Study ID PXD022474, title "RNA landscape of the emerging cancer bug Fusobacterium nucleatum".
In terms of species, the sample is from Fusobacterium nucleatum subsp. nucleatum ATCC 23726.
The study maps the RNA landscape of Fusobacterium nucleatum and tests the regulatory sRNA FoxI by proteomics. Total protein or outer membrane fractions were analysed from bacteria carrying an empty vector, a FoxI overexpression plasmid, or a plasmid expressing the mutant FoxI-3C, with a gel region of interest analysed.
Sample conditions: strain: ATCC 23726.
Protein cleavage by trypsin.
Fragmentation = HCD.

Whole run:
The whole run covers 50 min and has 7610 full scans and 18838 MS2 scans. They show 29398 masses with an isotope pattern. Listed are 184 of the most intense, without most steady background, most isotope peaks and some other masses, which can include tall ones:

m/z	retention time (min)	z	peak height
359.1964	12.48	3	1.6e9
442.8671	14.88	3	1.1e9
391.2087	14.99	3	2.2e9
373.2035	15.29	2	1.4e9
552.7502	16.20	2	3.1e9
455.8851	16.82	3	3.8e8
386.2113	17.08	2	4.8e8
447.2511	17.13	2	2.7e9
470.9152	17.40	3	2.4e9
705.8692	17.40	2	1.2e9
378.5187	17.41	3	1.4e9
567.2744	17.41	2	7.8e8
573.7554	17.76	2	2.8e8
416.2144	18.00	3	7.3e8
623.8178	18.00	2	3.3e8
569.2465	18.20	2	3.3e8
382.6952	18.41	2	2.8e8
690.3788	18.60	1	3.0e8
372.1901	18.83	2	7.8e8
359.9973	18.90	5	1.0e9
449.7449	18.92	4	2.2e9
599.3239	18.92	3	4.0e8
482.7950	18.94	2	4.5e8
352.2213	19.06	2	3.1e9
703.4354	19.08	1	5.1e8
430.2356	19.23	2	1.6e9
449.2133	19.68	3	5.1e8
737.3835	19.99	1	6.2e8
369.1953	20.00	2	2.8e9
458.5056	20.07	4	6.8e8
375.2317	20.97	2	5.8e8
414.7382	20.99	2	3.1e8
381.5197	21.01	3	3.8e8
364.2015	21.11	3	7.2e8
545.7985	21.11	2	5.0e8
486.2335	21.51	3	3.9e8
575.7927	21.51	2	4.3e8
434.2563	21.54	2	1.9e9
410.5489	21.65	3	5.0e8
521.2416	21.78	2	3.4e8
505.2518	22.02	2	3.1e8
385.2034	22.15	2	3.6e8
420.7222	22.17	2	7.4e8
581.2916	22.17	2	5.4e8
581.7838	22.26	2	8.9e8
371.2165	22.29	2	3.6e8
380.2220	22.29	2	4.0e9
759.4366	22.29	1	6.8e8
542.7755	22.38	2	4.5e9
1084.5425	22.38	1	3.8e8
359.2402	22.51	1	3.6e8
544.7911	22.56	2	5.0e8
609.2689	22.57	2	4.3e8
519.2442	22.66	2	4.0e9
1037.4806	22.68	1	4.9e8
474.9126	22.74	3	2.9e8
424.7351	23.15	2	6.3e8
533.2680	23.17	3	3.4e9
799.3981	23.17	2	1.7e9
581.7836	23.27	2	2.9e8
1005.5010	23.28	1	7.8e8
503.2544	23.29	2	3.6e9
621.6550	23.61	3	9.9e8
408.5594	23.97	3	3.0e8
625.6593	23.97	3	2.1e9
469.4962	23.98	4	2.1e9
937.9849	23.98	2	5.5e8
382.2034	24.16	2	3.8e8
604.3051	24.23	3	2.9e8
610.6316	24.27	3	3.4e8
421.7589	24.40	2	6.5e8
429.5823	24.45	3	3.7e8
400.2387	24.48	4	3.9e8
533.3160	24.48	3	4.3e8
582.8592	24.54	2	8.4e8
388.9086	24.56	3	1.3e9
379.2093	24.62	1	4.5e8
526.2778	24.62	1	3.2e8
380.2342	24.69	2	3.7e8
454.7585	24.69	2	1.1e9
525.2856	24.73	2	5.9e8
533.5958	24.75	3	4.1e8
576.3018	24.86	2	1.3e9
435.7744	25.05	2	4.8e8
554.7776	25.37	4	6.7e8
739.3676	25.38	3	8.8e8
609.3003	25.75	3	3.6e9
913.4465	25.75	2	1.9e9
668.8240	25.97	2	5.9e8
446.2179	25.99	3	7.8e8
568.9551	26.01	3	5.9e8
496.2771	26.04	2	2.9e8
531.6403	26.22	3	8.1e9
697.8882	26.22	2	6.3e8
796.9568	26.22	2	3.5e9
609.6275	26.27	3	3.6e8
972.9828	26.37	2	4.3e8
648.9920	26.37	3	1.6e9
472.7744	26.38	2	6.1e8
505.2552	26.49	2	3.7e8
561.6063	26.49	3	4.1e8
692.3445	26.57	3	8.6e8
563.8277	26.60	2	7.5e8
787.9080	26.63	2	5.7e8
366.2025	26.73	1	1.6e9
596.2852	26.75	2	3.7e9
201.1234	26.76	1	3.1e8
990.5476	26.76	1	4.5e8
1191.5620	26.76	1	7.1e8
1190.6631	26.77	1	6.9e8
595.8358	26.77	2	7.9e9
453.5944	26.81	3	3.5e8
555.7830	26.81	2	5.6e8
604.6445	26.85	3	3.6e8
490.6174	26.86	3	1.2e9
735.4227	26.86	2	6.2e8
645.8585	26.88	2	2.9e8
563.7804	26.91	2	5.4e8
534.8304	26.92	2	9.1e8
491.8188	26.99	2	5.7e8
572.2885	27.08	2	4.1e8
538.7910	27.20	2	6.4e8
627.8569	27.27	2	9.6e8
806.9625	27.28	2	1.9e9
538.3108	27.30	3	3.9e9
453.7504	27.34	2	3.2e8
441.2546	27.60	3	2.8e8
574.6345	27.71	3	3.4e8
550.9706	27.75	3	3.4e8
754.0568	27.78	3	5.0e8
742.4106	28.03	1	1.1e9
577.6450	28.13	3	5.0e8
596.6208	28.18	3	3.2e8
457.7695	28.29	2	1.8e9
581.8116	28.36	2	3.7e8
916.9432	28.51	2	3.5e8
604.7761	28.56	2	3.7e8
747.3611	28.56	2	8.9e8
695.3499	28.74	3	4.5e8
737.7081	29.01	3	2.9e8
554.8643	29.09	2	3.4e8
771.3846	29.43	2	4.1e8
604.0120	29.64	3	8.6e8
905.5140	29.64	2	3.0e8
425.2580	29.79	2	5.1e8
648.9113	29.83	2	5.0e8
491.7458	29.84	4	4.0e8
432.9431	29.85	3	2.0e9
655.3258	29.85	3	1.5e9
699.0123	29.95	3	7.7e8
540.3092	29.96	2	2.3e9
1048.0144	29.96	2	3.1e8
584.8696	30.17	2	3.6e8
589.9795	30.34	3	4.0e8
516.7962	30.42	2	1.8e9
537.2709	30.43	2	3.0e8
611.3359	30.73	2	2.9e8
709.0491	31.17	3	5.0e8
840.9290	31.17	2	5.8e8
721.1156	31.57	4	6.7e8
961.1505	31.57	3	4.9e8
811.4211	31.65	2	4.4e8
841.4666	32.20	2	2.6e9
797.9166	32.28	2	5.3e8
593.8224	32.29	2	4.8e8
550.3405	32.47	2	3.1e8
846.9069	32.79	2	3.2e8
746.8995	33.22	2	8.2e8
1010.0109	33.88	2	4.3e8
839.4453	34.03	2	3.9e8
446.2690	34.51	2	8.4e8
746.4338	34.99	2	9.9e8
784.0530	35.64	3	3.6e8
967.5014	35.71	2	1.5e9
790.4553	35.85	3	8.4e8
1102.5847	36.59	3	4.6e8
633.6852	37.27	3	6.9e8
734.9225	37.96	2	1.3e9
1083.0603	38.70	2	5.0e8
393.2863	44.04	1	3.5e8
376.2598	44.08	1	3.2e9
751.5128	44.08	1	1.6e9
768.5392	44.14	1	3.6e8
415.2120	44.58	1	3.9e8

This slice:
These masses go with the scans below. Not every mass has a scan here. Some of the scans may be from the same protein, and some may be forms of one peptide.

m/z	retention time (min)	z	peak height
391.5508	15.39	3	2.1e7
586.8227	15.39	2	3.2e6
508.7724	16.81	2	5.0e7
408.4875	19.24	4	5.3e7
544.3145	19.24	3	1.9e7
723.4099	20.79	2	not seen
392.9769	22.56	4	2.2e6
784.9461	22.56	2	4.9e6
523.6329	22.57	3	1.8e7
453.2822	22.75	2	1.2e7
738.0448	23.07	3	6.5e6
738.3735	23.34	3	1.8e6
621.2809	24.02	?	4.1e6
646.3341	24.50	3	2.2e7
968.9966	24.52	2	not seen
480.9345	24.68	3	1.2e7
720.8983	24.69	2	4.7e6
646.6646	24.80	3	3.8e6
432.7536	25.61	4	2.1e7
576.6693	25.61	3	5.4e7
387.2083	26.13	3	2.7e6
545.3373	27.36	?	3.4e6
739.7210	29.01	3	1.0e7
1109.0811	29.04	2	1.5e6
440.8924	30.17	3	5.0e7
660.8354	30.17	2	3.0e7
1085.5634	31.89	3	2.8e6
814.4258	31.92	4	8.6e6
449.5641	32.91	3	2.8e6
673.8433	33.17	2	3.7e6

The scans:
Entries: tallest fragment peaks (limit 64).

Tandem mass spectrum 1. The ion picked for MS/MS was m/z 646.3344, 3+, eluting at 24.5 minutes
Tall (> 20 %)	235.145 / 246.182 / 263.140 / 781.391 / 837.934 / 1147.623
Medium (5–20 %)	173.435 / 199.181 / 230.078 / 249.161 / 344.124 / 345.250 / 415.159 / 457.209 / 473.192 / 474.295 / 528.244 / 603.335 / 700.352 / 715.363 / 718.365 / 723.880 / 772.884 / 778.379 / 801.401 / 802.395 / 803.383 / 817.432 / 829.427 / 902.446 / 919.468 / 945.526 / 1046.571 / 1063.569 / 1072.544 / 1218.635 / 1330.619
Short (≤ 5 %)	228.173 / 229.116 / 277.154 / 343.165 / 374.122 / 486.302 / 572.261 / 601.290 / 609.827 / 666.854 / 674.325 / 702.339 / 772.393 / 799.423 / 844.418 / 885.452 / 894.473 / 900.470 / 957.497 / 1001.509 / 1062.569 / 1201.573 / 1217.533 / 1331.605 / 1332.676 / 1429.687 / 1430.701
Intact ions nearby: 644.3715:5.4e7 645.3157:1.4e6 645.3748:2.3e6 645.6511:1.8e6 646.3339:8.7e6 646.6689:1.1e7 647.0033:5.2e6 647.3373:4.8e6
Top hit: VYLDNNATTKVDEEVVK (prob. 99%)
Fragment annotation: y2-H2O = 228.173; int. DN = 230.078; a2 = 235.145; y2 = 246.182; int. YL-CO = 249.161; b2 = 263.140; int. YL = 277.154; int. LDN = 343.165; y3 = 345.250; int. DEE = 374.122; int. DNNA = 415.159; int. VDEE = 473.192; y4 = 474.295; y5 = 603.335; y11(2+) = 609.827; y12(2+) = 666.854; y6-H2O = 700.352; y13-NH3(2+) = 715.363; y6 = 718.365; y13(2+) = 723.880; y14-H2O(2+) = 772.393; y14-NH3(2+) = 772.884; y14(2+) = 781.391; y7-H2O = 799.423; y7 = 817.432; y15-NH3(2+) = 829.427; y15(2+) = 837.934; y16(2+) = 919.468; y8 = 945.526; y9 = 1046.571; y10 = 1147.623

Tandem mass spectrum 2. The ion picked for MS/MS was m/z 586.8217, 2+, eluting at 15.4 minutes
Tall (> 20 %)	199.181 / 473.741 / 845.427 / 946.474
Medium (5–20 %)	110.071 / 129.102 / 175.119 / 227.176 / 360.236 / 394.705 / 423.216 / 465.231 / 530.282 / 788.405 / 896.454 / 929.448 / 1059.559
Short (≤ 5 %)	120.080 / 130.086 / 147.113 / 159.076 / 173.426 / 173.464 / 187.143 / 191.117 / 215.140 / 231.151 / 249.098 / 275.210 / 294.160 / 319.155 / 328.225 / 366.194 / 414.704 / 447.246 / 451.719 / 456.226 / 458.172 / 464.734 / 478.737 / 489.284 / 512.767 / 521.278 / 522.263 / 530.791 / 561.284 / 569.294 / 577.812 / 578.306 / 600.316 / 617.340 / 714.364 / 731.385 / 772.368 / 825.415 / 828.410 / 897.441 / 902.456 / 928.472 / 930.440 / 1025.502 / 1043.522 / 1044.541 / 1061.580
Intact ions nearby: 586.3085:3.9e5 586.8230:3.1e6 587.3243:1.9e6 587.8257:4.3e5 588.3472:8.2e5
Top hit: IITGGNQEGKR (prob. 99%)
Fragment annotation: int. TG = 159.076; y1 = 175.119; int. IT-CO = 187.143; a2 = 199.181; int. IT = 215.140; b2 = 227.176; b3 = 328.225; y3 = 360.236; y6(2+) = 366.194; y7(2+) = 394.705; y8-NH3(2+) = 414.704; y8(2+) = 423.216; y9-H2O(2+) = 464.734; y9-NH3(2+) = 465.231; y9(2+) = 473.741; y4 = 489.284; y10-H2O(2+) = 521.278; y10(2+) = 530.282; precursor-NH3(2+) = 578.306; y5-NH3 = 600.316; y5 = 617.340; y6-NH3 = 714.364; y6 = 731.385; y7 = 788.405; y8-NH3 = 828.410; y8 = 845.427; y9-H2O = 928.472; y9-NH3 = 929.448; y9 = 946.474; y10 = 1059.559

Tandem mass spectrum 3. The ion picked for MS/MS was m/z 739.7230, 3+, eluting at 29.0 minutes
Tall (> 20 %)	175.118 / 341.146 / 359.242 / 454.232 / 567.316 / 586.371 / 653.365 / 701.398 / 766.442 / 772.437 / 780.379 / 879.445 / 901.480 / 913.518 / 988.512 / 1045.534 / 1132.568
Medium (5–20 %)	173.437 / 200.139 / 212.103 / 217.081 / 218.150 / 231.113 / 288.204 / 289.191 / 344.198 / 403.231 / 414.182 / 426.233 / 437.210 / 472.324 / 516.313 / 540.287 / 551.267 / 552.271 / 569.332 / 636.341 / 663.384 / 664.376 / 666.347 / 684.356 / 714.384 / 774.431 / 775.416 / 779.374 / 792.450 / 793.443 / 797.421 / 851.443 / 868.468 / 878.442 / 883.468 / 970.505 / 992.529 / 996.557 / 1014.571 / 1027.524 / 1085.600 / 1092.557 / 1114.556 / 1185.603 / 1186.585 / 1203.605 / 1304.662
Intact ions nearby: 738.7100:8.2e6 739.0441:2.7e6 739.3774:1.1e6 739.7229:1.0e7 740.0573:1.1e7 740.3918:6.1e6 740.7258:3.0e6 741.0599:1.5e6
Top hit: AKPNEIIFTASGSEADNLAIR (prob. 99%)
Fragment annotation: y1 = 175.118; b2 = 200.139; int. PN = 212.103; int. SE = 217.081; y2 = 288.204; int. PNE = 341.146; y3 = 359.242; int. PNEI = 454.232; y4 = 472.324; b5 = 540.287; int. PNEII = 567.316; y5 = 586.371; b6-NH3 = 636.341; b6 = 653.365; y6 = 701.398; int. PNEIIF = 714.384; b7 = 766.442; y7 = 772.437; y8-H2O = 883.468; y8 = 901.480; b8 = 913.518; y9-H2O = 970.505; y9 = 988.512; b9-H2O = 996.557; b9 = 1014.571; y10-H2O = 1027.524; y10 = 1045.534; b10 = 1085.600; y11-H2O = 1114.556; y11 = 1132.568; y12-H2O = 1185.603; y12-NH3 = 1186.585; y12 = 1203.605; y13 = 1304.662

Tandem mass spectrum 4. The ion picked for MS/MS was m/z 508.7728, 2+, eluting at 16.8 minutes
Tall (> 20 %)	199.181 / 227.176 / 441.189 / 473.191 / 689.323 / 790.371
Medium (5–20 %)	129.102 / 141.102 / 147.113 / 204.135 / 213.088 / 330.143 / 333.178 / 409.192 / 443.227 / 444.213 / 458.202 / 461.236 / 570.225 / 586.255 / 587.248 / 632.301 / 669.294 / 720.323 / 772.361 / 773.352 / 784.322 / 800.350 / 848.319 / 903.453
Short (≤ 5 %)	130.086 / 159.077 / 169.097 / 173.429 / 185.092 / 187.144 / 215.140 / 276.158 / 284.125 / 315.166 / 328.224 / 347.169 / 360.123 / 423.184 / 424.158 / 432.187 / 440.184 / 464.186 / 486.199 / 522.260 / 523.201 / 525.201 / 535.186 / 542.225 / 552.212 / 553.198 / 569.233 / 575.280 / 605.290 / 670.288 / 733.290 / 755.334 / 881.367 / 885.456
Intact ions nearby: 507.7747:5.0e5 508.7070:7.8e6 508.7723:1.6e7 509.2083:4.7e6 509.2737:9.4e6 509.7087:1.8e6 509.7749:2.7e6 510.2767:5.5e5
Compared with scan 2, this peptide measures about 156.10 Da lighter. Recurring here: that scan's b2 and b3. Shifted by that mass: that scan's y3 to 204.135 (y2 here), y4 to 333.178 (y3 here), y5 to 461.236 (y4 here), y6 to 575.280 (y5 here), y7 to 632.301 (y6 here).
Top hit: IITGGNQEGK (prob. 99%)
Fragment annotation: y1-H2O = 129.102; y1-NH3 = 130.086; y1 = 147.113; int. TG = 159.077; int. IT-CO = 187.144; a2 = 199.181; y2 = 204.135; int. IT = 215.140; b2 = 227.176; y3-H2O = 315.166; b3 = 328.224; int. TGGN = 330.143; y3 = 333.178; y4-H2O = 443.227; y4-NH3 = 444.213; y4 = 461.236; y5 = 575.280; y6 = 632.301; y7 = 689.323; y8-H2O = 772.361; y8-NH3 = 773.352; y8 = 790.371; y9 = 903.453
Likely interfering peptide: APDM(+15.99)YM(+15.99)EK (2+), giving b2 = 169.097; y2 = 276.158; b3 = 284.125; y4 = 586.255; y5 = 733.290; y6 = 848.319

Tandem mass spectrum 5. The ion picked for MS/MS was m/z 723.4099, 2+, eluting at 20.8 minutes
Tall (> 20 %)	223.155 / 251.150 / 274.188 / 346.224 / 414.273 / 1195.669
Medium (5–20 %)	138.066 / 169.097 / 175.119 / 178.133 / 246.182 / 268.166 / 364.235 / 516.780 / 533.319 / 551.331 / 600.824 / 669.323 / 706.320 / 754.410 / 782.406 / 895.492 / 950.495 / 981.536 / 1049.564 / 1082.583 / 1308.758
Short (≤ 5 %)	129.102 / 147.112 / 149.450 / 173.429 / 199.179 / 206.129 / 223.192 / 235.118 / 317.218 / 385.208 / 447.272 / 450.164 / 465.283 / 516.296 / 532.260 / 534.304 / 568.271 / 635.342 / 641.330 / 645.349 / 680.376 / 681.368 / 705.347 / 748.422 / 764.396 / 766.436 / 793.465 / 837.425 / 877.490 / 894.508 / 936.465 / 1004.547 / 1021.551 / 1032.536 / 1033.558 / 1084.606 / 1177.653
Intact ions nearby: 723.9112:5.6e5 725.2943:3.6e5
Top hit: HIITSTIEHPAVK (prob. 99%)
Fragment annotation: y1-H2O = 129.102; y1 = 147.112; int. PA = 169.097; a2 = 223.155; int. HP = 235.118; y2 = 246.182; b2 = 251.150; int. PAV = 268.166; y3 = 317.218; b3-H2O = 346.224; b3 = 364.235; y4 = 414.273; b4-H2O = 447.272; b4 = 465.283; b9(2+) = 516.780; b5-H2O = 534.304; y5 = 551.331; b11(2+) = 600.824; b6-H2O = 635.342; y6 = 680.376; b7 = 766.436; y7 = 793.465; b8-H2O = 877.490; y8 = 894.508; b8 = 895.492; y9 = 981.536; a9 = 1004.547; b9 = 1032.536; y10 = 1082.583; y11-H2O = 1177.653; y11 = 1195.669; y12 = 1308.758

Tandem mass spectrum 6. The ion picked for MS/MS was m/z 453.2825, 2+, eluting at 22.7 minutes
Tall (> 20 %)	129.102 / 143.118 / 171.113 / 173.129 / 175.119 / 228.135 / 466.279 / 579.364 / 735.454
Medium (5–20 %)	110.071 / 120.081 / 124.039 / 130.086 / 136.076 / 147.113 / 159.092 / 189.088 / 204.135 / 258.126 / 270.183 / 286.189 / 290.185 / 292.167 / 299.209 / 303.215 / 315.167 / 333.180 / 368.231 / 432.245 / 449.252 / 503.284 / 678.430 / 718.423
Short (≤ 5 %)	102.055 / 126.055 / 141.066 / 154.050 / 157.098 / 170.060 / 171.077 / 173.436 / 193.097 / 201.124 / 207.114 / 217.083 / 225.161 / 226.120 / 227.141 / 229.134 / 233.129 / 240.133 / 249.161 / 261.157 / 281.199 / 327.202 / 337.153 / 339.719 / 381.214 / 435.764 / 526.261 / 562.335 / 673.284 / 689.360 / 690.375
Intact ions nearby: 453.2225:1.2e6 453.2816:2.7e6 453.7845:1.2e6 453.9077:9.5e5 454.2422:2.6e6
Top hit: GIGVLYKR (prob. 99%)
Fragment annotation: int. GV-CO = 129.102; imm(Y) = 136.076; a2 = 143.118; int. GV = 157.098; b2 = 171.113; y1 = 175.119; b3 = 228.135; int. IGV = 270.183; y2-NH3 = 286.189; y4(2+) = 290.185; int. YK = 292.167; a4 = 299.209; y2 = 303.215; b4 = 327.202; y5(2+) = 339.719; y6(2+) = 368.231; y3-NH3 = 449.252; y3 = 466.279; y4-NH3 = 562.335; y4 = 579.364; y5 = 678.430; y6-NH3 = 718.423; y6 = 735.454

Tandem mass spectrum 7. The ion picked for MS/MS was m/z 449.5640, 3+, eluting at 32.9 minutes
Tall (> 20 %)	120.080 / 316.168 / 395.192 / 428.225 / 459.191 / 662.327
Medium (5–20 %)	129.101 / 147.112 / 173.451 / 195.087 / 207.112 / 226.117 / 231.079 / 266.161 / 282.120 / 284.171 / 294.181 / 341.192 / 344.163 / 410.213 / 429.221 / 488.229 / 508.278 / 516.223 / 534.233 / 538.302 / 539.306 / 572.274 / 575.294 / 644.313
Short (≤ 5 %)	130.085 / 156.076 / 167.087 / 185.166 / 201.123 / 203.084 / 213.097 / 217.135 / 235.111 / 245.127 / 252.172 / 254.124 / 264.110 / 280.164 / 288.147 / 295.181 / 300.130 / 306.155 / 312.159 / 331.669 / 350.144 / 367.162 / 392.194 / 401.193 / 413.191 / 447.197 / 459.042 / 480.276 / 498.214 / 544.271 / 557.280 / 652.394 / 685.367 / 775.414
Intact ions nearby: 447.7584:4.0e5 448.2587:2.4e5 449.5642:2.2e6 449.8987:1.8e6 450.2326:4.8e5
Top hit: (+26.02)-M(+15.99)GIDLLSFSGHK (prob. 90%)
Fragment annotation: imm(F) = 120.080; y1-H2O = 129.101; y1-NH3 = 130.085; y1 = 147.112; int. GH = 195.087; int. LS = 201.123; a2 = 203.084; b2 = 231.079; int. SGH-H2O = 264.110; y2-H2O = 266.161; b3-CH4SO = 280.164; int. SGH = 282.120; y2 = 284.171; y5(2+) = 288.147; a3 = 316.168; y6(2+) = 331.669; y3 = 341.192; b3 = 344.163; b4-CH4SO = 395.192; y4-H2O = 410.213; y4 = 428.225; b4 = 459.191; b5-CH4SO = 508.278; y5-H2O = 557.280; b5 = 572.274; y5 = 575.294; y6-H2O = 644.313; y6 = 662.327; b6 = 685.367; y7 = 775.414

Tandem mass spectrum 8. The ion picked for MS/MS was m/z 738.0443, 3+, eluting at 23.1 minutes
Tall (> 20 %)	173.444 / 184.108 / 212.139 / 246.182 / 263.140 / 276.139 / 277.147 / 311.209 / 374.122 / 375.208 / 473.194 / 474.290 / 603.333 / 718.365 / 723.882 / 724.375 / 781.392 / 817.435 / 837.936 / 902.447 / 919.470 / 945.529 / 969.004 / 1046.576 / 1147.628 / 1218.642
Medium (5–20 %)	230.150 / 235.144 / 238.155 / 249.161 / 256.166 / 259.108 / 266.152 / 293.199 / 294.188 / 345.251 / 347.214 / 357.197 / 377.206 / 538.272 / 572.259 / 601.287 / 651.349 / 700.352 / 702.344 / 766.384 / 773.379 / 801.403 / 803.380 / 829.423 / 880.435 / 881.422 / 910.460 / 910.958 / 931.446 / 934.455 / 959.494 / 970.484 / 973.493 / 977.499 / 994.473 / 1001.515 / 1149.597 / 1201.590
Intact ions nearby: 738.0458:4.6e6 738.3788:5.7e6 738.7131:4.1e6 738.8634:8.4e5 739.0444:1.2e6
Compared with scan 1, the neutral mass is about 275.13 Da heavier. Recurring here: that scan's y7, y8, y9, y10, y13(2+), y14(2+), y15(2+) and y16(2+). Moved by the same mass: scan 1's b2 to 538.272 (b4 here).
Top hit: M(+15.99)KVYLDNNATTKVDEEVVK (prob. 99%)
Fragment annotation: b2-CH4SO = 212.139; int. TK = 230.150; int. VY-CO = 235.144; y2 = 246.182; b2-NH3 = 259.108; int. VY = 263.140; b2 = 276.139; b3-CH4SO = 311.209; y3 = 345.251; a3 = 347.214; b3-H2O = 357.197; int. DEE = 374.122; b3 = 375.208; y4 = 474.290; b4 = 538.272; y5 = 603.333; b5 = 651.349; y6-H2O = 700.352; y6 = 718.365; y13(2+) = 723.882; b6 = 766.384; y14(2+) = 781.392; y7 = 817.435; y15-NH3(2+) = 829.423; y15(2+) = 837.936; b7 = 880.435; y16-H2O(2+) = 910.460; y16-NH3(2+) = 910.958; y16(2+) = 919.470; b16(2+) = 934.455; y8 = 945.529; y17(2+) = 969.004; b8 = 994.473; b9-CH4SO = 1001.515; y9 = 1046.576; y10 = 1147.628

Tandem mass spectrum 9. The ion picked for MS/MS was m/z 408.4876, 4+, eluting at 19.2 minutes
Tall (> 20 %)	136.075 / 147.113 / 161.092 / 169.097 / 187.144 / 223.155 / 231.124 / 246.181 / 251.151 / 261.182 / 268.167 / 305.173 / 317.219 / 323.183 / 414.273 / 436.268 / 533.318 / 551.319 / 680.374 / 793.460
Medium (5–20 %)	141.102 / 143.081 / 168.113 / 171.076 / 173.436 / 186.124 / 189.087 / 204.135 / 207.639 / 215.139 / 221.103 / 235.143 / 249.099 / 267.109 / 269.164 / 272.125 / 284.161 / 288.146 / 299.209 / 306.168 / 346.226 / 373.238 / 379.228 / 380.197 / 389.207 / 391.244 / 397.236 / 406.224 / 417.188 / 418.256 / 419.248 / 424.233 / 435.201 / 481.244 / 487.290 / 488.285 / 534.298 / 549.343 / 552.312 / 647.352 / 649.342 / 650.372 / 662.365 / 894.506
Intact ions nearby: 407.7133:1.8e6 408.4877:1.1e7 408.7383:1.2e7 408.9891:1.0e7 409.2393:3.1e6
Relative to scan 5, the neutral mass is about 185.12 Da heavier. Shared peaks include that scan's y1, y2, y3, y4, y6, y7 and y8. Shifted by that mass: that scan's b2 to 436.268 (b4 here), b3 to 549.343 (b5 here).
Top hit: GKHIITSTIEHPAVK (prob. 99%)
Fragment annotation: y1 = 147.113; int. TS-CO = 161.092; b2-H2O = 168.113; b2-NH3 = 169.097; int. TS-H2O = 171.076; b2 = 186.124; int. IT-CO = 187.144; int. TS = 189.087; y4(2+) = 207.639; int. IT = 215.139; int. HI-CO = 223.155; y2 = 246.181; int. EH-H2O = 249.099; int. HI = 251.151; int. EH = 267.109; int. PAV = 268.167; y3-H2O = 299.209; b3-H2O = 305.173; y3 = 317.219; b3 = 323.183; y7(2+) = 397.236; y4 = 414.273; b4-H2O = 418.256; b4-NH3 = 419.248; int. EHPA = 435.201; b4 = 436.268; int. TIEH = 481.244; y5-NH3 = 534.298; b5 = 549.343; b12-NH3(2+) = 649.342; y6-H2O = 662.365; y6 = 680.374; y7 = 793.460; y8 = 894.506

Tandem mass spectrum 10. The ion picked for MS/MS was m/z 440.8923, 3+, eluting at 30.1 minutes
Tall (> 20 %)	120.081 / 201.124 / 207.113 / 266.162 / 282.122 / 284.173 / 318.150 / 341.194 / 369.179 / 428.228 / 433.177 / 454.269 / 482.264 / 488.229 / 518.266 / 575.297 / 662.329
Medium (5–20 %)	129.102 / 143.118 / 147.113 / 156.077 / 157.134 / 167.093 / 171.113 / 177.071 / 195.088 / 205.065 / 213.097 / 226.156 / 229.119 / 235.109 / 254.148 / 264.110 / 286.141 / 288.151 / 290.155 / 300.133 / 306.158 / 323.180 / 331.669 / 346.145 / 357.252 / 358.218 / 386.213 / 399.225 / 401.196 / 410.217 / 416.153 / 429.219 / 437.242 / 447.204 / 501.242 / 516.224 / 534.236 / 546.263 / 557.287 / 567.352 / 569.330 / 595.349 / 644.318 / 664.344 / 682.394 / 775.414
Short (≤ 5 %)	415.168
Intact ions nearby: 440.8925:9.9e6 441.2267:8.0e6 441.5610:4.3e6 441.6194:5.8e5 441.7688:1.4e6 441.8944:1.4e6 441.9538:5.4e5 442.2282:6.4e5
Against scan 7, the neutral mass is about 26.02 Da lighter. Recurring here: scan 7's y2, y3, y4, y5, y5(2+), y6, y6(2+) and y7. Moved by the same mass: scan 7's b2 to 205.065, b3 to 318.150, b4 to 433.177, b5 to 546.263.
Top hit: M(+15.99)GIDLLSFSGHK (prob. 99%)
Fragment annotation: imm(F) = 120.081; y1-H2O = 129.102; int. GI-CO = 143.118; y1 = 147.113; int. GH-CO = 167.093; int. GI = 171.113; a2 = 177.071; int. GH = 195.088; int. LS = 201.124; b2 = 205.065; int. SF-CO = 207.113; int. ID = 229.119; int. SF = 235.109; int. SGH-H2O = 264.110; y2-H2O = 266.162; int. SGH = 282.122; y2 = 284.173; int. GID = 286.141; y5(2+) = 288.151; a3 = 290.155; b3 = 318.150; y6(2+) = 331.669; y3 = 341.194; b4-CH4SO = 369.179; int. GIDL = 399.225; y4-H2O = 410.217; b4-H2O = 415.168; y4 = 428.228; b4 = 433.177; b5-CH4SO = 482.264; a5 = 518.266; b5 = 546.263; y5-H2O = 557.287; y5 = 575.297; b6-CH4SO = 595.349; y6-H2O = 644.318; y6 = 662.329; y7 = 775.414

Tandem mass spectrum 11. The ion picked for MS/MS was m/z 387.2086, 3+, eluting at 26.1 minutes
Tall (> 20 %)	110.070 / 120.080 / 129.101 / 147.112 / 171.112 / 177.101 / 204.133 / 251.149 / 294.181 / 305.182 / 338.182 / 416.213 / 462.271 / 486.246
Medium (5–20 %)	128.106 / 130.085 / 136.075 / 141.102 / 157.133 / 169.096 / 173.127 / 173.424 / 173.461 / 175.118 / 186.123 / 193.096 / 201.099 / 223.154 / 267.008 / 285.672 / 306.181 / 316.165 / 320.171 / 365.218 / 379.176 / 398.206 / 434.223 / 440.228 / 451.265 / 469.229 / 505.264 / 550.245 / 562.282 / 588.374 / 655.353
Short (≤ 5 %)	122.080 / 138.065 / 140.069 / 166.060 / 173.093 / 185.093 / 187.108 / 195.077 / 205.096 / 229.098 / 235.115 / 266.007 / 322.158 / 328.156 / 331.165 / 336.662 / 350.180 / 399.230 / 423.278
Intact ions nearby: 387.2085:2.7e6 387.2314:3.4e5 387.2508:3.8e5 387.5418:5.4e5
Top hit: SLHLFGAETGK (prob. 99%)
Fragment annotation: imm(H) = 110.070; imm(F) = 120.080; y1-H2O = 129.101; y1-NH3 = 130.085; y1 = 147.112; a2 = 173.127; int. FG-CO = 177.101; y2-H2O = 186.123; y2-NH3 = 187.108; y2 = 204.133; int. FG = 205.096; int. LH-CO = 223.154; int. LH = 251.149; y3 = 305.182; b3-H2O = 320.171; b3 = 338.182; y4-H2O = 416.213; y4 = 434.223; b4 = 451.265; y5 = 505.264; y6 = 562.282; b6 = 655.353

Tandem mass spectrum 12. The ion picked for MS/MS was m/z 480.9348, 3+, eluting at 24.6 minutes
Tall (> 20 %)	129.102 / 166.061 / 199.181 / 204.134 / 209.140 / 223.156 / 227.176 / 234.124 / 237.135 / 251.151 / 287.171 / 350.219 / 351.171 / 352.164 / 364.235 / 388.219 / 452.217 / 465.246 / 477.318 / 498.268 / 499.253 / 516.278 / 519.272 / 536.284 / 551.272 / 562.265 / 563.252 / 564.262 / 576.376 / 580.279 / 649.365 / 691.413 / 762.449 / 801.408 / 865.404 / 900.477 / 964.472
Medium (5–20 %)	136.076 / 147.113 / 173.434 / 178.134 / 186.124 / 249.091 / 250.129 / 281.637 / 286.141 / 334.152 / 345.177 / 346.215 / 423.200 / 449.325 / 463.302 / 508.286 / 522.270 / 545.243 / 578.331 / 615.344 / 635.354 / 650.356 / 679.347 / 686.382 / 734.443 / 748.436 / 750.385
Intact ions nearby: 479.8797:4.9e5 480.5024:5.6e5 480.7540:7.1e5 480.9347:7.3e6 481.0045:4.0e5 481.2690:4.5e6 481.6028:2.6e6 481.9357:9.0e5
Top hit: IILHVDAVQTM(+15.99)GK (prob. 99%)
Fragment annotation: y1-H2O = 129.102; y1 = 147.113; y2-H2O = 186.124; a2 = 199.181; y2 = 204.134; int. HV-CO = 209.140; int. LH-CO = 223.156; b2 = 227.176; int. HV = 237.135; int. TM(+15.99) = 249.091; int. LH = 251.151; y5-H2O(2+) = 281.637; int. VDA = 286.141; y3-CH4SO = 287.171; b6(2+) = 346.215; int. LHV = 350.219; y3 = 351.171; int. HVD = 352.164; int. ILH = 364.235; y4-CH4SO = 388.219; int. HVDA = 423.200; a4 = 449.325; y4 = 452.217; int. ILHV = 463.302; int. LHVD = 465.246; b4 = 477.318; y5-CH4SO = 516.278; y10-CH4SO(2+) = 519.272; y10(2+) = 551.272; y5-H2O = 562.265; y5-NH3 = 563.252; b5 = 576.376; y5 = 580.279; y6-CH4SO = 615.344; y6 = 679.347; y7-CH4SO = 686.382; b6 = 691.413; y7 = 750.385; b7 = 762.449; y8-CH4SO = 801.408; y8 = 865.404; y9-CH4SO = 900.477; y9 = 964.472

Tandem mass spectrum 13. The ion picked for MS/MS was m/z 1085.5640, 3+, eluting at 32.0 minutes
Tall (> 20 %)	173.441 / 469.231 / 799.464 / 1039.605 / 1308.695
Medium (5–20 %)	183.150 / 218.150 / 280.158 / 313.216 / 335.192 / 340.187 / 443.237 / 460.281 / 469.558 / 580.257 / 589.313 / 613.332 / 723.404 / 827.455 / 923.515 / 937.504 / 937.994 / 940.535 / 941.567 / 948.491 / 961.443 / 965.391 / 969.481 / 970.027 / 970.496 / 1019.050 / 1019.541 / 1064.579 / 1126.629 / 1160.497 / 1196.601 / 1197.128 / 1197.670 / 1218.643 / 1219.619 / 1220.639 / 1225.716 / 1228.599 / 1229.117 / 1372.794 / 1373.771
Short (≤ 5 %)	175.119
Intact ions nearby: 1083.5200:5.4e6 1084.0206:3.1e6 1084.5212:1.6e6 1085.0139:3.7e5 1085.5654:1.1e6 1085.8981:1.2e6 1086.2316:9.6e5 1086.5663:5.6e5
Top hit: VLREDTILVSVM(+15.99)HANNEVGSFQPIEEIAK (prob. 90%)
Fragment annotation: y2 = 218.150; int. PIE = 340.187; y4 = 460.281; y5 = 589.313; b5 = 613.332; y7 = 799.464; b7 = 827.455; b8-NH3 = 923.515; b8 = 940.535; b17(2+) = 969.481; b9 = 1039.605; b10 = 1126.629; y11 = 1218.643; b22-H2O(2+) = 1219.619; b11 = 1225.716; b22(2+) = 1228.599

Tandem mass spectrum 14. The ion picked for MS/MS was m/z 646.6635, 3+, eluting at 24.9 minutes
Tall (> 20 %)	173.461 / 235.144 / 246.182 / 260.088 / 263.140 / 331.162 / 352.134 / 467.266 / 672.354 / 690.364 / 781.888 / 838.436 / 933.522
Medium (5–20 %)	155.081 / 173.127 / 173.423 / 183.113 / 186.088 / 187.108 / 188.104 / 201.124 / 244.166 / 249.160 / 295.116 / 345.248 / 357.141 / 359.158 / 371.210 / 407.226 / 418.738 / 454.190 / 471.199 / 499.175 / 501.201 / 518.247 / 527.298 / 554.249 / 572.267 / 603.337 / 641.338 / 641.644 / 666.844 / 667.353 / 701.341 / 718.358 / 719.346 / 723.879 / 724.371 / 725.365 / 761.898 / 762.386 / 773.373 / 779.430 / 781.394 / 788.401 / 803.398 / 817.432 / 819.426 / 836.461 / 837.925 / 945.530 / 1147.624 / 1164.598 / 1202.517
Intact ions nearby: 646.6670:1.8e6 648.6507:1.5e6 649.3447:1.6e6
Against scan 1, the neutral mass is about 0.99 Da heavier. Shared peaks include that scan's b2, y2, y3, y5, y6, y7, y8 and y10. Moved by the same mass, divided by the ion's charge: scan 1's y12(2+) to 667.353, y13(2+) to 724.371, y14(2+) to 781.888, y15(2+) to 838.436.
Top hit: VYLDNN(+0.98)ATTKVDEEVVK (prob. 60%) / VYLDN(+0.98)NATTKVDEEVVK (prob. 35%)
Fragment annotation for the first candidate: y3(2+) = 173.127; a2 = 235.144; y2 = 246.182; b2 = 263.140; y3 = 345.248; y5 = 603.337; y12(2+) = 667.353; y6-NH3 = 701.341; y6 = 718.358; y13(2+) = 724.371; y14-NH3(2+) = 773.373; y14(2+) = 781.888; y7 = 817.432; y15(2+) = 838.436; y8 = 945.530; y10 = 1147.624

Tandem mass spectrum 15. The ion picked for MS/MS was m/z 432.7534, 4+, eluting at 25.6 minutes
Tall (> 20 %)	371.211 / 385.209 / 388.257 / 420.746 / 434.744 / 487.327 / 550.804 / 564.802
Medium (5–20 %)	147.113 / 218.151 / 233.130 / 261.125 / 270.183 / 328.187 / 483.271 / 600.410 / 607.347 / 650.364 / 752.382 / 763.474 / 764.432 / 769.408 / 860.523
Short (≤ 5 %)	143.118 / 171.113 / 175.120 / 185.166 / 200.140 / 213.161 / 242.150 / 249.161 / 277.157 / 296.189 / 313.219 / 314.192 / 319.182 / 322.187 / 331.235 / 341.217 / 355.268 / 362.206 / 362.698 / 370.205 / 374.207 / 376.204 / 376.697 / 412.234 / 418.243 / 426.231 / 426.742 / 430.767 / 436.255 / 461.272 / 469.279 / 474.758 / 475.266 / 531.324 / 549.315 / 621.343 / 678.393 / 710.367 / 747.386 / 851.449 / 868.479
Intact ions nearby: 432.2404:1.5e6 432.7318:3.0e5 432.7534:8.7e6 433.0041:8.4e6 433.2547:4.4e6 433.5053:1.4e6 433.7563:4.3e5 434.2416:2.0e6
Top hit: RRPGTSNVPYIVGLAK (prob. 99%)
Fragment annotation: int. GL-CO = 143.118; y1 = 147.113; int. GL = 171.113; int. IV-CO = 185.166; y2-H2O = 200.140; int. IV = 213.161; y2 = 218.151; int. PY-CO = 233.130; int. GLA = 242.150; int. YI-CO = 249.161; int. PY = 261.125; int. IVG = 270.183; int. YI = 277.157; b6-H2O(2+) = 319.182; b6(2+) = 328.187; y3 = 331.235; int. VGLA = 341.217; int. PYI = 374.207; b7-H2O(2+) = 376.204; b7-NH3(2+) = 376.697; b7(2+) = 385.209; y4 = 388.257; int. RPGT = 412.234; b8-NH3(2+) = 426.231; y8(2+) = 430.767; b8(2+) = 434.744; b9-NH3(2+) = 474.758; b9(2+) = 483.271; y5 = 487.327; b10(2+) = 564.802; y6 = 600.410; b11(2+) = 621.343; b7-NH3 = 752.382; y7 = 763.474; b7 = 769.408; b8-NH3 = 851.449; y8 = 860.523; b8 = 868.479

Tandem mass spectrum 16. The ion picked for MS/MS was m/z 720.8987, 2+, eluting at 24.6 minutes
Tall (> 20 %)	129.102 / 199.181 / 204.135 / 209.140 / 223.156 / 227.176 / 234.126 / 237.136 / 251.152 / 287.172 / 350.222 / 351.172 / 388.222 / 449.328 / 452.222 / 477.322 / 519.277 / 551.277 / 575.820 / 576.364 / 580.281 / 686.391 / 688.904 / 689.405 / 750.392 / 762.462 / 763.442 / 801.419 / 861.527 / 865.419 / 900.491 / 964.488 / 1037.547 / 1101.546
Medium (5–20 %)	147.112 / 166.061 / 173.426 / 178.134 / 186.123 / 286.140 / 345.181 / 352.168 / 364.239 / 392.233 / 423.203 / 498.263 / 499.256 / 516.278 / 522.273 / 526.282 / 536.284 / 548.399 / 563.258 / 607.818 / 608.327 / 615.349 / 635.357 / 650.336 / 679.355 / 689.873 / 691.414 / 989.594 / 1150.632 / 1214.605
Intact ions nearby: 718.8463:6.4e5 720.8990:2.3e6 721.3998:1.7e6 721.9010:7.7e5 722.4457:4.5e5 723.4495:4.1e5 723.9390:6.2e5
Same neutral mass as scan 12, at another charge and at about the same time. Recurring here: that scan's y3, y4, y5, y6, y7, y8, y9 and y10(2+).
Top hit: IILHVDAVQTM(+15.99)GK (prob. 99%)
Fragment annotation: y1-H2O = 129.102; y1 = 147.112; y2-H2O = 186.123; a2 = 199.181; y2 = 204.135; int. HV-CO = 209.140; int. LH-CO = 223.156; b2 = 227.176; int. HV = 237.136; int. LH = 251.152; int. VDA = 286.140; y3-CH4SO = 287.172; int. LHV = 350.222; y3 = 351.172; int. HVD = 352.168; int. ILH = 364.239; y4-CH4SO = 388.222; int. HVDA = 423.203; a4 = 449.328; y4 = 452.222; b4 = 477.322; y5-CH4SO = 516.278; y10-CH4SO(2+) = 519.277; y10(2+) = 551.277; y5-NH3 = 563.258; y11-CH4SO(2+) = 575.820; y5 = 580.281; y11(2+) = 607.818; y6-CH4SO = 615.349; y6 = 679.355; y7-CH4SO = 686.391; precursor-CH4SO(2+) = 688.904; precursor-CH4SO(2+) M+1 = 689.405; b6 = 691.414; y7 = 750.392; b7 = 762.462; y8-CH4SO = 801.419; b8 = 861.527; y8 = 865.419; y9-CH4SO = 900.491; y9 = 964.488; b9 = 989.594; y10-CH4SO = 1037.547; y10 = 1101.546; y11-CH4SO = 1150.632

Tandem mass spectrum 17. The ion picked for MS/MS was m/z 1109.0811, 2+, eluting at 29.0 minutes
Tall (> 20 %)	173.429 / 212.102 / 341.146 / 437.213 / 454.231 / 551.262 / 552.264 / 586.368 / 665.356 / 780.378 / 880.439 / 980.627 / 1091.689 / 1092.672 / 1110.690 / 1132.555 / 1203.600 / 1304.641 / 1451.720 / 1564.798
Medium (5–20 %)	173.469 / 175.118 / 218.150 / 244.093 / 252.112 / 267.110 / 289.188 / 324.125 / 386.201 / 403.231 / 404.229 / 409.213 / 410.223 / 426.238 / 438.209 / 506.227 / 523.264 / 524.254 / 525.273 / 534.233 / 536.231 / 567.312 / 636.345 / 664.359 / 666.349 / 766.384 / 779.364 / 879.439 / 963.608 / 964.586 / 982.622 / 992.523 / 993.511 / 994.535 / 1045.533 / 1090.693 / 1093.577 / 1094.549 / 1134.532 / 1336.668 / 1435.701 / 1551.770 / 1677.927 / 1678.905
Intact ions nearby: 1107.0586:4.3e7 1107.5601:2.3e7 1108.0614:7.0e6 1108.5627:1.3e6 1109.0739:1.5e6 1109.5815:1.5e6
The same neutral mass as scan 3, in a different charge state and at about the same time. The peaks in common include scan 3's y1, y5, y10, y11, y12 and y13.
Top hit: AKPNEIIFTASGSEADNLAIR (prob. 90%)
Fragment annotation: y1 = 175.118; int. PNE = 341.146; int. PNEI = 454.231; y10(2+) = 523.264; int. PNEII = 567.312; y5 = 586.368; b6-NH3 = 636.345; y10 = 1045.533; y11 = 1132.555; y12 = 1203.600; y13 = 1304.641; y14 = 1451.720; y15 = 1564.798

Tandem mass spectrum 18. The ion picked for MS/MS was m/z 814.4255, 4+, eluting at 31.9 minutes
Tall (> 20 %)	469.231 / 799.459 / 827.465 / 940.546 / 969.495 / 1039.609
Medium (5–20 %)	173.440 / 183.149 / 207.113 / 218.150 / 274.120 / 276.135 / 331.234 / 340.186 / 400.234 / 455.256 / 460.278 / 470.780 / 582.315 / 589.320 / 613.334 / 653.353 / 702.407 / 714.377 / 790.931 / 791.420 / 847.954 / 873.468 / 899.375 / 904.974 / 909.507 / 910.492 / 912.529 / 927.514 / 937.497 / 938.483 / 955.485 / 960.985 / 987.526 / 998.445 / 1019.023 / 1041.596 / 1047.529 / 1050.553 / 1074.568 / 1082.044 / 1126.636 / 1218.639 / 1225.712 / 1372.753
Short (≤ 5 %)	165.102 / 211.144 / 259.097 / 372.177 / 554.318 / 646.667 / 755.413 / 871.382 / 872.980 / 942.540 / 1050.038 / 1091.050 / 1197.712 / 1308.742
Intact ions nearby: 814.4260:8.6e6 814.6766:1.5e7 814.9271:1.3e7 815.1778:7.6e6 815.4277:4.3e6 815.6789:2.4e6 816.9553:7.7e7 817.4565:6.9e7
The same neutral mass as scan 13, at another charge and at about the same time. Shared peaks include scan 13's b10, b11, b17(2+), y2, y4, y5, y7 and y11.
Top hit: VLREDTILVSVM(+15.99)HANNEVGSFQPIEEIAK (prob. 99%)
Fragment annotation: int. PI-CO = 183.149; int. PI = 211.144; y2 = 218.150; int. FQ = 276.135; y3 = 331.234; int. PIE = 340.186; int. IEE = 372.177; y7(2+) = 400.234; y8-H2O(2+) = 455.256; y4 = 460.278; int. PIEE = 469.231; b8(2+) = 470.780; int. PIEEI = 582.315; y5 = 589.320; b5 = 613.334; b17(3+) = 646.667; int. PIEEIA = 653.353; y6 = 702.407; b6 = 714.377; b13(2+) = 755.413; b14(2+) = 790.931; y7 = 799.459; b7 = 827.465; b15(2+) = 847.954; b16(2+) = 904.974; y8-H2O = 909.507; y8-NH3 = 910.492; y8 = 927.514; b8 = 940.546; b17-NH3(2+) = 960.985; b17(2+) = 969.495; b18(2+) = 1019.023; b9 = 1039.609; b19(2+) = 1047.529; y9 = 1074.568; b20-H2O(2+) = 1082.044; b20(2+) = 1091.050; b10 = 1126.636; y11 = 1218.639; b11 = 1225.712; b12 = 1372.753

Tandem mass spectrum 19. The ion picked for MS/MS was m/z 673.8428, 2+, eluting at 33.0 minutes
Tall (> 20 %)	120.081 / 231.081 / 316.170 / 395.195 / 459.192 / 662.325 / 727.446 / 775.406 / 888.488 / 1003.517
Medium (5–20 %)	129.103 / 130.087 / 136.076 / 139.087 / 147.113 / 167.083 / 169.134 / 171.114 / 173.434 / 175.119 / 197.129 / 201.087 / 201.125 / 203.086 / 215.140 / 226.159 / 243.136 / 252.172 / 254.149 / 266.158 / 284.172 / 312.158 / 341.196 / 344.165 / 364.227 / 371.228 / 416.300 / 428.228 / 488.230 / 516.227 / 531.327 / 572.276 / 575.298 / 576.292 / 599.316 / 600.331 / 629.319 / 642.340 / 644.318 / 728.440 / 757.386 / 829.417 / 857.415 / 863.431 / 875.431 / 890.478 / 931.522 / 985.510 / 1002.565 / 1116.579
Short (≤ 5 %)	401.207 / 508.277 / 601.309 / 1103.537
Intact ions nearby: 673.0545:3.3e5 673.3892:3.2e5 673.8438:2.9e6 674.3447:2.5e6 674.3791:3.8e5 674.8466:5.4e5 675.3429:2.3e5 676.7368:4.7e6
Same neutral mass as scan 7, in a different charge state and at about the same time. Shared peaks include that scan's b5, y1, y2, y3, y4, y5, y6 and y7.
Top hit: (+26.02)-M(+15.99)GIDLLSFSGHK (prob. 80%)
Fragment annotation: imm(F) = 120.081; y1-H2O = 129.103; y1-NH3 = 130.087; y1 = 147.113; b2-CH4SO = 167.083; int. GI = 171.114; int. LS = 201.125; a2 = 203.086; b2 = 231.081; y2 = 284.172; a3 = 316.170; y3 = 341.196; b3 = 344.165; b4-CH4SO = 395.195; y4 = 428.228; b4 = 459.192; b5-CH4SO = 508.277; b5 = 572.276; y5 = 575.298; y6-H2O = 644.318; y6 = 662.325; y7 = 775.406; y8 = 888.488; y9-H2O = 985.510; y9 = 1003.517

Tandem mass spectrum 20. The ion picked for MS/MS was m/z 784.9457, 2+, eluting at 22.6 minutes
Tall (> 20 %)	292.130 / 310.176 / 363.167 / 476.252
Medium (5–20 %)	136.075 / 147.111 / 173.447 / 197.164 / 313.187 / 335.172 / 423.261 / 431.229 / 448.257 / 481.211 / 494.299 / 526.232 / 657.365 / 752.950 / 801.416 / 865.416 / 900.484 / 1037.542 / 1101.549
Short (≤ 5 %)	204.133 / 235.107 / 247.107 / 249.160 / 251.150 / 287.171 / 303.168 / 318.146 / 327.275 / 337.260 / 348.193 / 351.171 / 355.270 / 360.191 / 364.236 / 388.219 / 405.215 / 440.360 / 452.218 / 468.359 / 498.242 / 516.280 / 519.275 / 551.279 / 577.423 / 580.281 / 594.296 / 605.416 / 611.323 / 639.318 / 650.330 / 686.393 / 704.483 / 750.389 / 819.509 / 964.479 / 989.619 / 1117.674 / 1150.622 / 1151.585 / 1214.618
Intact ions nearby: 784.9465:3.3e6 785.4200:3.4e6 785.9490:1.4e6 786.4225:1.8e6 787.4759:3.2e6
Against scan 16, the neutral mass is about 128.09 Da heavier. Recurring here: that scan's y3, y4, y5, y7, y8, y9, y10 and y10(2+). Shifted by that mass: scan 16's b2 to 355.270 (b3 here), b4 to 605.416 (b5 here), b6 to 819.509 (b7 here), b8 to 989.619 (b9 here), b9 to 1117.674 (b10 here).
Top hit: KIILHVDAVQTM(+15.99)GK (prob. 90%)
Fragment annotation: y1 = 147.111; y2 = 204.133; y3-CH4SO = 287.171; a3 = 327.275; b3-H2O = 337.260; y3 = 351.171; b3 = 355.270; y4-CH4SO = 388.219; a4 = 440.360; y4 = 452.218; b4 = 468.359; y5-CH4SO = 516.280; y10-CH4SO(2+) = 519.275; y10(2+) = 551.279; a5 = 577.423; y5 = 580.281; b5 = 605.416; b6 = 704.483; y7 = 750.389; precursor-CH4SO(2+) = 752.950; y8-CH4SO = 801.416; b7 = 819.509; y8 = 865.416; y9-CH4SO = 900.484; y9 = 964.479; b9 = 989.619; y10-CH4SO = 1037.542; y10 = 1101.549; b10 = 1117.674; y11-CH4SO = 1150.622; y11 = 1214.618

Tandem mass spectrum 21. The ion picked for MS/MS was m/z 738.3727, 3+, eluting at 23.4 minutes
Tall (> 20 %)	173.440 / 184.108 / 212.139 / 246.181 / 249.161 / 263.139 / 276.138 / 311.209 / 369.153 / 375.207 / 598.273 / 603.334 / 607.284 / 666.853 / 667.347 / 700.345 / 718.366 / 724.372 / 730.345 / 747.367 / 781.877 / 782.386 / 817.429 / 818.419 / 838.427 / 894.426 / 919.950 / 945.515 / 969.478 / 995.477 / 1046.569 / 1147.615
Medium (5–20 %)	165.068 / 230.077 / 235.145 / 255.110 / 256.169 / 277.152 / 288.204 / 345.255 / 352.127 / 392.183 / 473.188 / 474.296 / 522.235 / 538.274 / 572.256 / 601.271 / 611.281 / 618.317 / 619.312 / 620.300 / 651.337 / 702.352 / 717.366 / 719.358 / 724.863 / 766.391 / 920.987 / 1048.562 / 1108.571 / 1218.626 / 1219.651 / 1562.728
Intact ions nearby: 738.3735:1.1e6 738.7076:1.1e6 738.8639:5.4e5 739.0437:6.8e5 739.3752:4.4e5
Relative to scan 8, this peptide measures about 0.99 Da heavier. Shared peaks include that scan's y3, y4, y5, y6, y7, y8, y9 and y10. Moved by the same mass, divided by the ion's charge: scan 8's y13(2+) to 724.372, y14(2+) to 781.877, y15(2+) to 838.427, y16(2+) to 919.950, y17(2+) to 969.478.
Top hit: M(+15.99)KVYLDN(+0.98)NATTKVDEEVVK (prob. 60%) / M(+15.99)KVYLDNN(+0.98)ATTKVDEEVVK (prob. 30%)
Fragment annotation for the first candidate: b2-CH4SO = 212.139; int. N(+0.98)N = 230.077; int. VY-CO = 235.145; y2 = 246.181; int. YL-CO = 249.161; int. VY = 263.139; b2 = 276.138; int. YL = 277.152; b3-CH4SO = 311.209; y3 = 345.255; b3 = 375.207; int. YLD = 392.183; int. VDEE = 473.188; y4 = 474.296; b4 = 538.274; y5 = 603.334; y12(2+) = 666.853; y6-H2O = 700.345; y6 = 718.366; y13(2+) = 724.372; b6 = 766.391; y14(2+) = 781.877; y14(2+) M+1 = 782.386; y7 = 817.429; y15(2+) = 838.427; y16(2+) = 919.950; y8 = 945.515; y17(2+) = 969.478; y9 = 1046.569; y10 = 1147.615; y14 = 1562.728

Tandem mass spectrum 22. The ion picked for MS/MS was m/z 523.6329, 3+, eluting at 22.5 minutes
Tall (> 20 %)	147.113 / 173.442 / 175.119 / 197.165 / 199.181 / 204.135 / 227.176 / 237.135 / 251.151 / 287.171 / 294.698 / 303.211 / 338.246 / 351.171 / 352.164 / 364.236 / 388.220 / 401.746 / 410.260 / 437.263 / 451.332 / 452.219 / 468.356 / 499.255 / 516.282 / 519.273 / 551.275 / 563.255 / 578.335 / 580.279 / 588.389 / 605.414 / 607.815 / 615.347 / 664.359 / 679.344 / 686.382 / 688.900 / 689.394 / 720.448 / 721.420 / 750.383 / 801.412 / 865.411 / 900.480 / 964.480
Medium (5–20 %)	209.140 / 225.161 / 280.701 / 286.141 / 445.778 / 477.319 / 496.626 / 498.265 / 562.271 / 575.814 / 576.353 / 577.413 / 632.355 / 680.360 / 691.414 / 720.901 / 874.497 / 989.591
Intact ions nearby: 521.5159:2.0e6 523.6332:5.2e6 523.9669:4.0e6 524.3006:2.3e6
Same neutral mass as scan 20, in a different charge state and at about the same time. Shared peaks include scan 20's y2, y3, y4, y5, y7, y8, y9 and y10(2+).
Top hit: KIILHVDAVQTM(+15.99)GK (prob. 99%)
Fragment annotation: y1 = 147.113; int. II-CO = 199.181; y2 = 204.135; int. HV-CO = 209.140; b2-NH3 = 225.161; int. II = 227.176; int. HV = 237.135; int. LH = 251.151; int. VDA = 286.141; y3-CH4SO = 287.171; b5-NH3(2+) = 294.698; b5(2+) = 303.211; b3-NH3 = 338.246; y3 = 351.171; int. HVD = 352.164; int. ILH = 364.236; y4-CH4SO = 388.220; b7-NH3(2+) = 401.746; b7(2+) = 410.260; b8-NH3(2+) = 437.263; b8(2+) = 445.778; b4-NH3 = 451.332; y4 = 452.219; b4 = 468.356; int. IILH = 477.319; y5-CH4SO = 516.282; y10-CH4SO(2+) = 519.273; y10(2+) = 551.275; y5-H2O = 562.271; y5-NH3 = 563.255; y11-CH4SO(2+) = 575.814; y5 = 580.279; b5-NH3 = 588.389; b5 = 605.414; y11(2+) = 607.815; y6-CH4SO = 615.347; y12-CH4SO(2+) = 632.355; y12(2+) = 664.359; y6 = 679.344; y7-CH4SO = 686.382; y13-CH4SO(2+) = 688.900; y13(2+) = 720.901; y7 = 750.383; y8-CH4SO = 801.412; y8 = 865.411; y9-CH4SO = 900.480; y9 = 964.480

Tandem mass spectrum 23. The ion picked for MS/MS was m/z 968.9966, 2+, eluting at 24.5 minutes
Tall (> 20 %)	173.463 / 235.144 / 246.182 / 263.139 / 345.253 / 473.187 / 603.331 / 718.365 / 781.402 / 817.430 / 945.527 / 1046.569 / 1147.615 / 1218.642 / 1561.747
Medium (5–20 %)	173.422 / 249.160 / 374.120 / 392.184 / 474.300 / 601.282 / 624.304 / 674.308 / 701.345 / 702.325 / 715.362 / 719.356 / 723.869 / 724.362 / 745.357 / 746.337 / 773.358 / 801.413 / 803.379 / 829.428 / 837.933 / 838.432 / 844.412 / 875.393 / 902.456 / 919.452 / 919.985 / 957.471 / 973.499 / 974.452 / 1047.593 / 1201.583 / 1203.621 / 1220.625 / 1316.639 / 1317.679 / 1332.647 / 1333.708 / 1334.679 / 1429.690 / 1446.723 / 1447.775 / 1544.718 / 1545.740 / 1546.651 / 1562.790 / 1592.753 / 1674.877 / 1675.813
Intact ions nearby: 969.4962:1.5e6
The same neutral mass as scan 1, at another charge and at about the same time. The peaks in common include scan 1's y7, y8, y9, y10, y13(2+), y14(2+), y15(2+) and y16(2+).
Top hit: VYLDNNATTKVDEEVVK (prob. 99%)
Fragment annotation: a2 = 235.144; y2 = 246.182; b2 = 263.139; y3 = 345.253; int. DEE = 374.120; int. YLD = 392.184; int. VDEE = 473.187; y4 = 474.300; y5 = 603.331; y6-NH3 = 701.345; y13-NH3(2+) = 715.362; y6 = 718.365; y13(2+) = 723.869; b7-NH3 = 773.358; y14(2+) = 781.402; y7 = 817.430; y15-NH3(2+) = 829.428; y15(2+) = 837.933; y15(2+) M+1 = 838.432; y16(2+) = 919.452; y8 = 945.527; b9-H2O = 974.452; y9 = 1046.569; y10 = 1147.615; y11 = 1218.642; b12-H2O = 1316.639; b12 = 1334.679; y13-NH3 = 1429.690; y13 = 1446.723; y14-NH3 = 1544.718; y14 = 1561.747; b14 = 1592.753; y15 = 1674.877

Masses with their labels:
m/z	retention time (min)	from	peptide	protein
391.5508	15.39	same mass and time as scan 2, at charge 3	IITGGNQEGKR	nifS
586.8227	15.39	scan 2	IITGGNQEGKR	nifS
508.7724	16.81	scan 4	IITGGNQEGK	nifS
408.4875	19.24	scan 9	GKHIITSTIEHPAVK	nifS
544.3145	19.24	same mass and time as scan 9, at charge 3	GKHIITSTIEHPAVK	nifS
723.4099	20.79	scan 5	HIITSTIEHPAVK	nifS
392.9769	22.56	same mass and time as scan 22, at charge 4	KIILHVDAVQTM(+15.99)GK	nifS
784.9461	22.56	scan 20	KIILHVDAVQTM(+15.99)GK	nifS
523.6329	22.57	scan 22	KIILHVDAVQTM(+15.99)GK	nifS
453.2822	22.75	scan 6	GIGVLYKR	nifS
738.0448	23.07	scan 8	M(+15.99)KVYLDNNATTKVDEEVVK	nifS
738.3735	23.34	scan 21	M(+15.99)KVYLDN(+0.98)NATTKVDEEVVK (site uncertain)	nifS
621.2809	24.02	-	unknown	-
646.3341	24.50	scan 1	VYLDNNATTKVDEEVVK	nifS
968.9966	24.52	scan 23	VYLDNNATTKVDEEVVK	nifS
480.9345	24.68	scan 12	IILHVDAVQTM(+15.99)GK	nifS
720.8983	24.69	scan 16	IILHVDAVQTM(+15.99)GK	nifS
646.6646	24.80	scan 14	VYLDNN(+0.98)ATTKVDEEVVK (site uncertain)	nifS
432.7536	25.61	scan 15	RRPGTSNVPYIVGLAK	nifS
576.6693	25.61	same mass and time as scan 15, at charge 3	RRPGTSNVPYIVGLAK	nifS
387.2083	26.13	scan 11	SLHLFGAETGK	nifS
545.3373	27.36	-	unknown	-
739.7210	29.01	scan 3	AKPNEIIFTASGSEADNLAIR	nifS
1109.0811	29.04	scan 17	AKPNEIIFTASGSEADNLAIR	nifS
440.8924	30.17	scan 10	M(+15.99)GIDLLSFSGHK	nifS
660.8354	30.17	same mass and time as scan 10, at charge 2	M(+15.99)GIDLLSFSGHK	nifS
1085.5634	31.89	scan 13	VLREDTILVSVM(+15.99)HANNEVGSFQPIEEIAK	nifS
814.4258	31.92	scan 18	VLREDTILVSVM(+15.99)HANNEVGSFQPIEEIAK	nifS
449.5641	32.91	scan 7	(+26.02)-M(+15.99)GIDLLSFSGHK	nifS
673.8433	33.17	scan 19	(+26.02)-M(+15.99)GIDLLSFSGHK (uncertain)	nifS, if the peptide is right

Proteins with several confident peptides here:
- Scans 1, 2, 3, 4, 5, 6, 7, 8, 9, 10, 11, 12, 13, 14, 15, 16, 17, 18, 20, 21, 22 and 23: 14 peptides of Cysteine desulfurase (nifS, D5RE20). These scans cover residues 1-19, 34-44, 59-79, 89-103, 135-163, 169-182, 190-201, 207-214 and 222-247 of its 397 residues. Scan 19 may belong here too.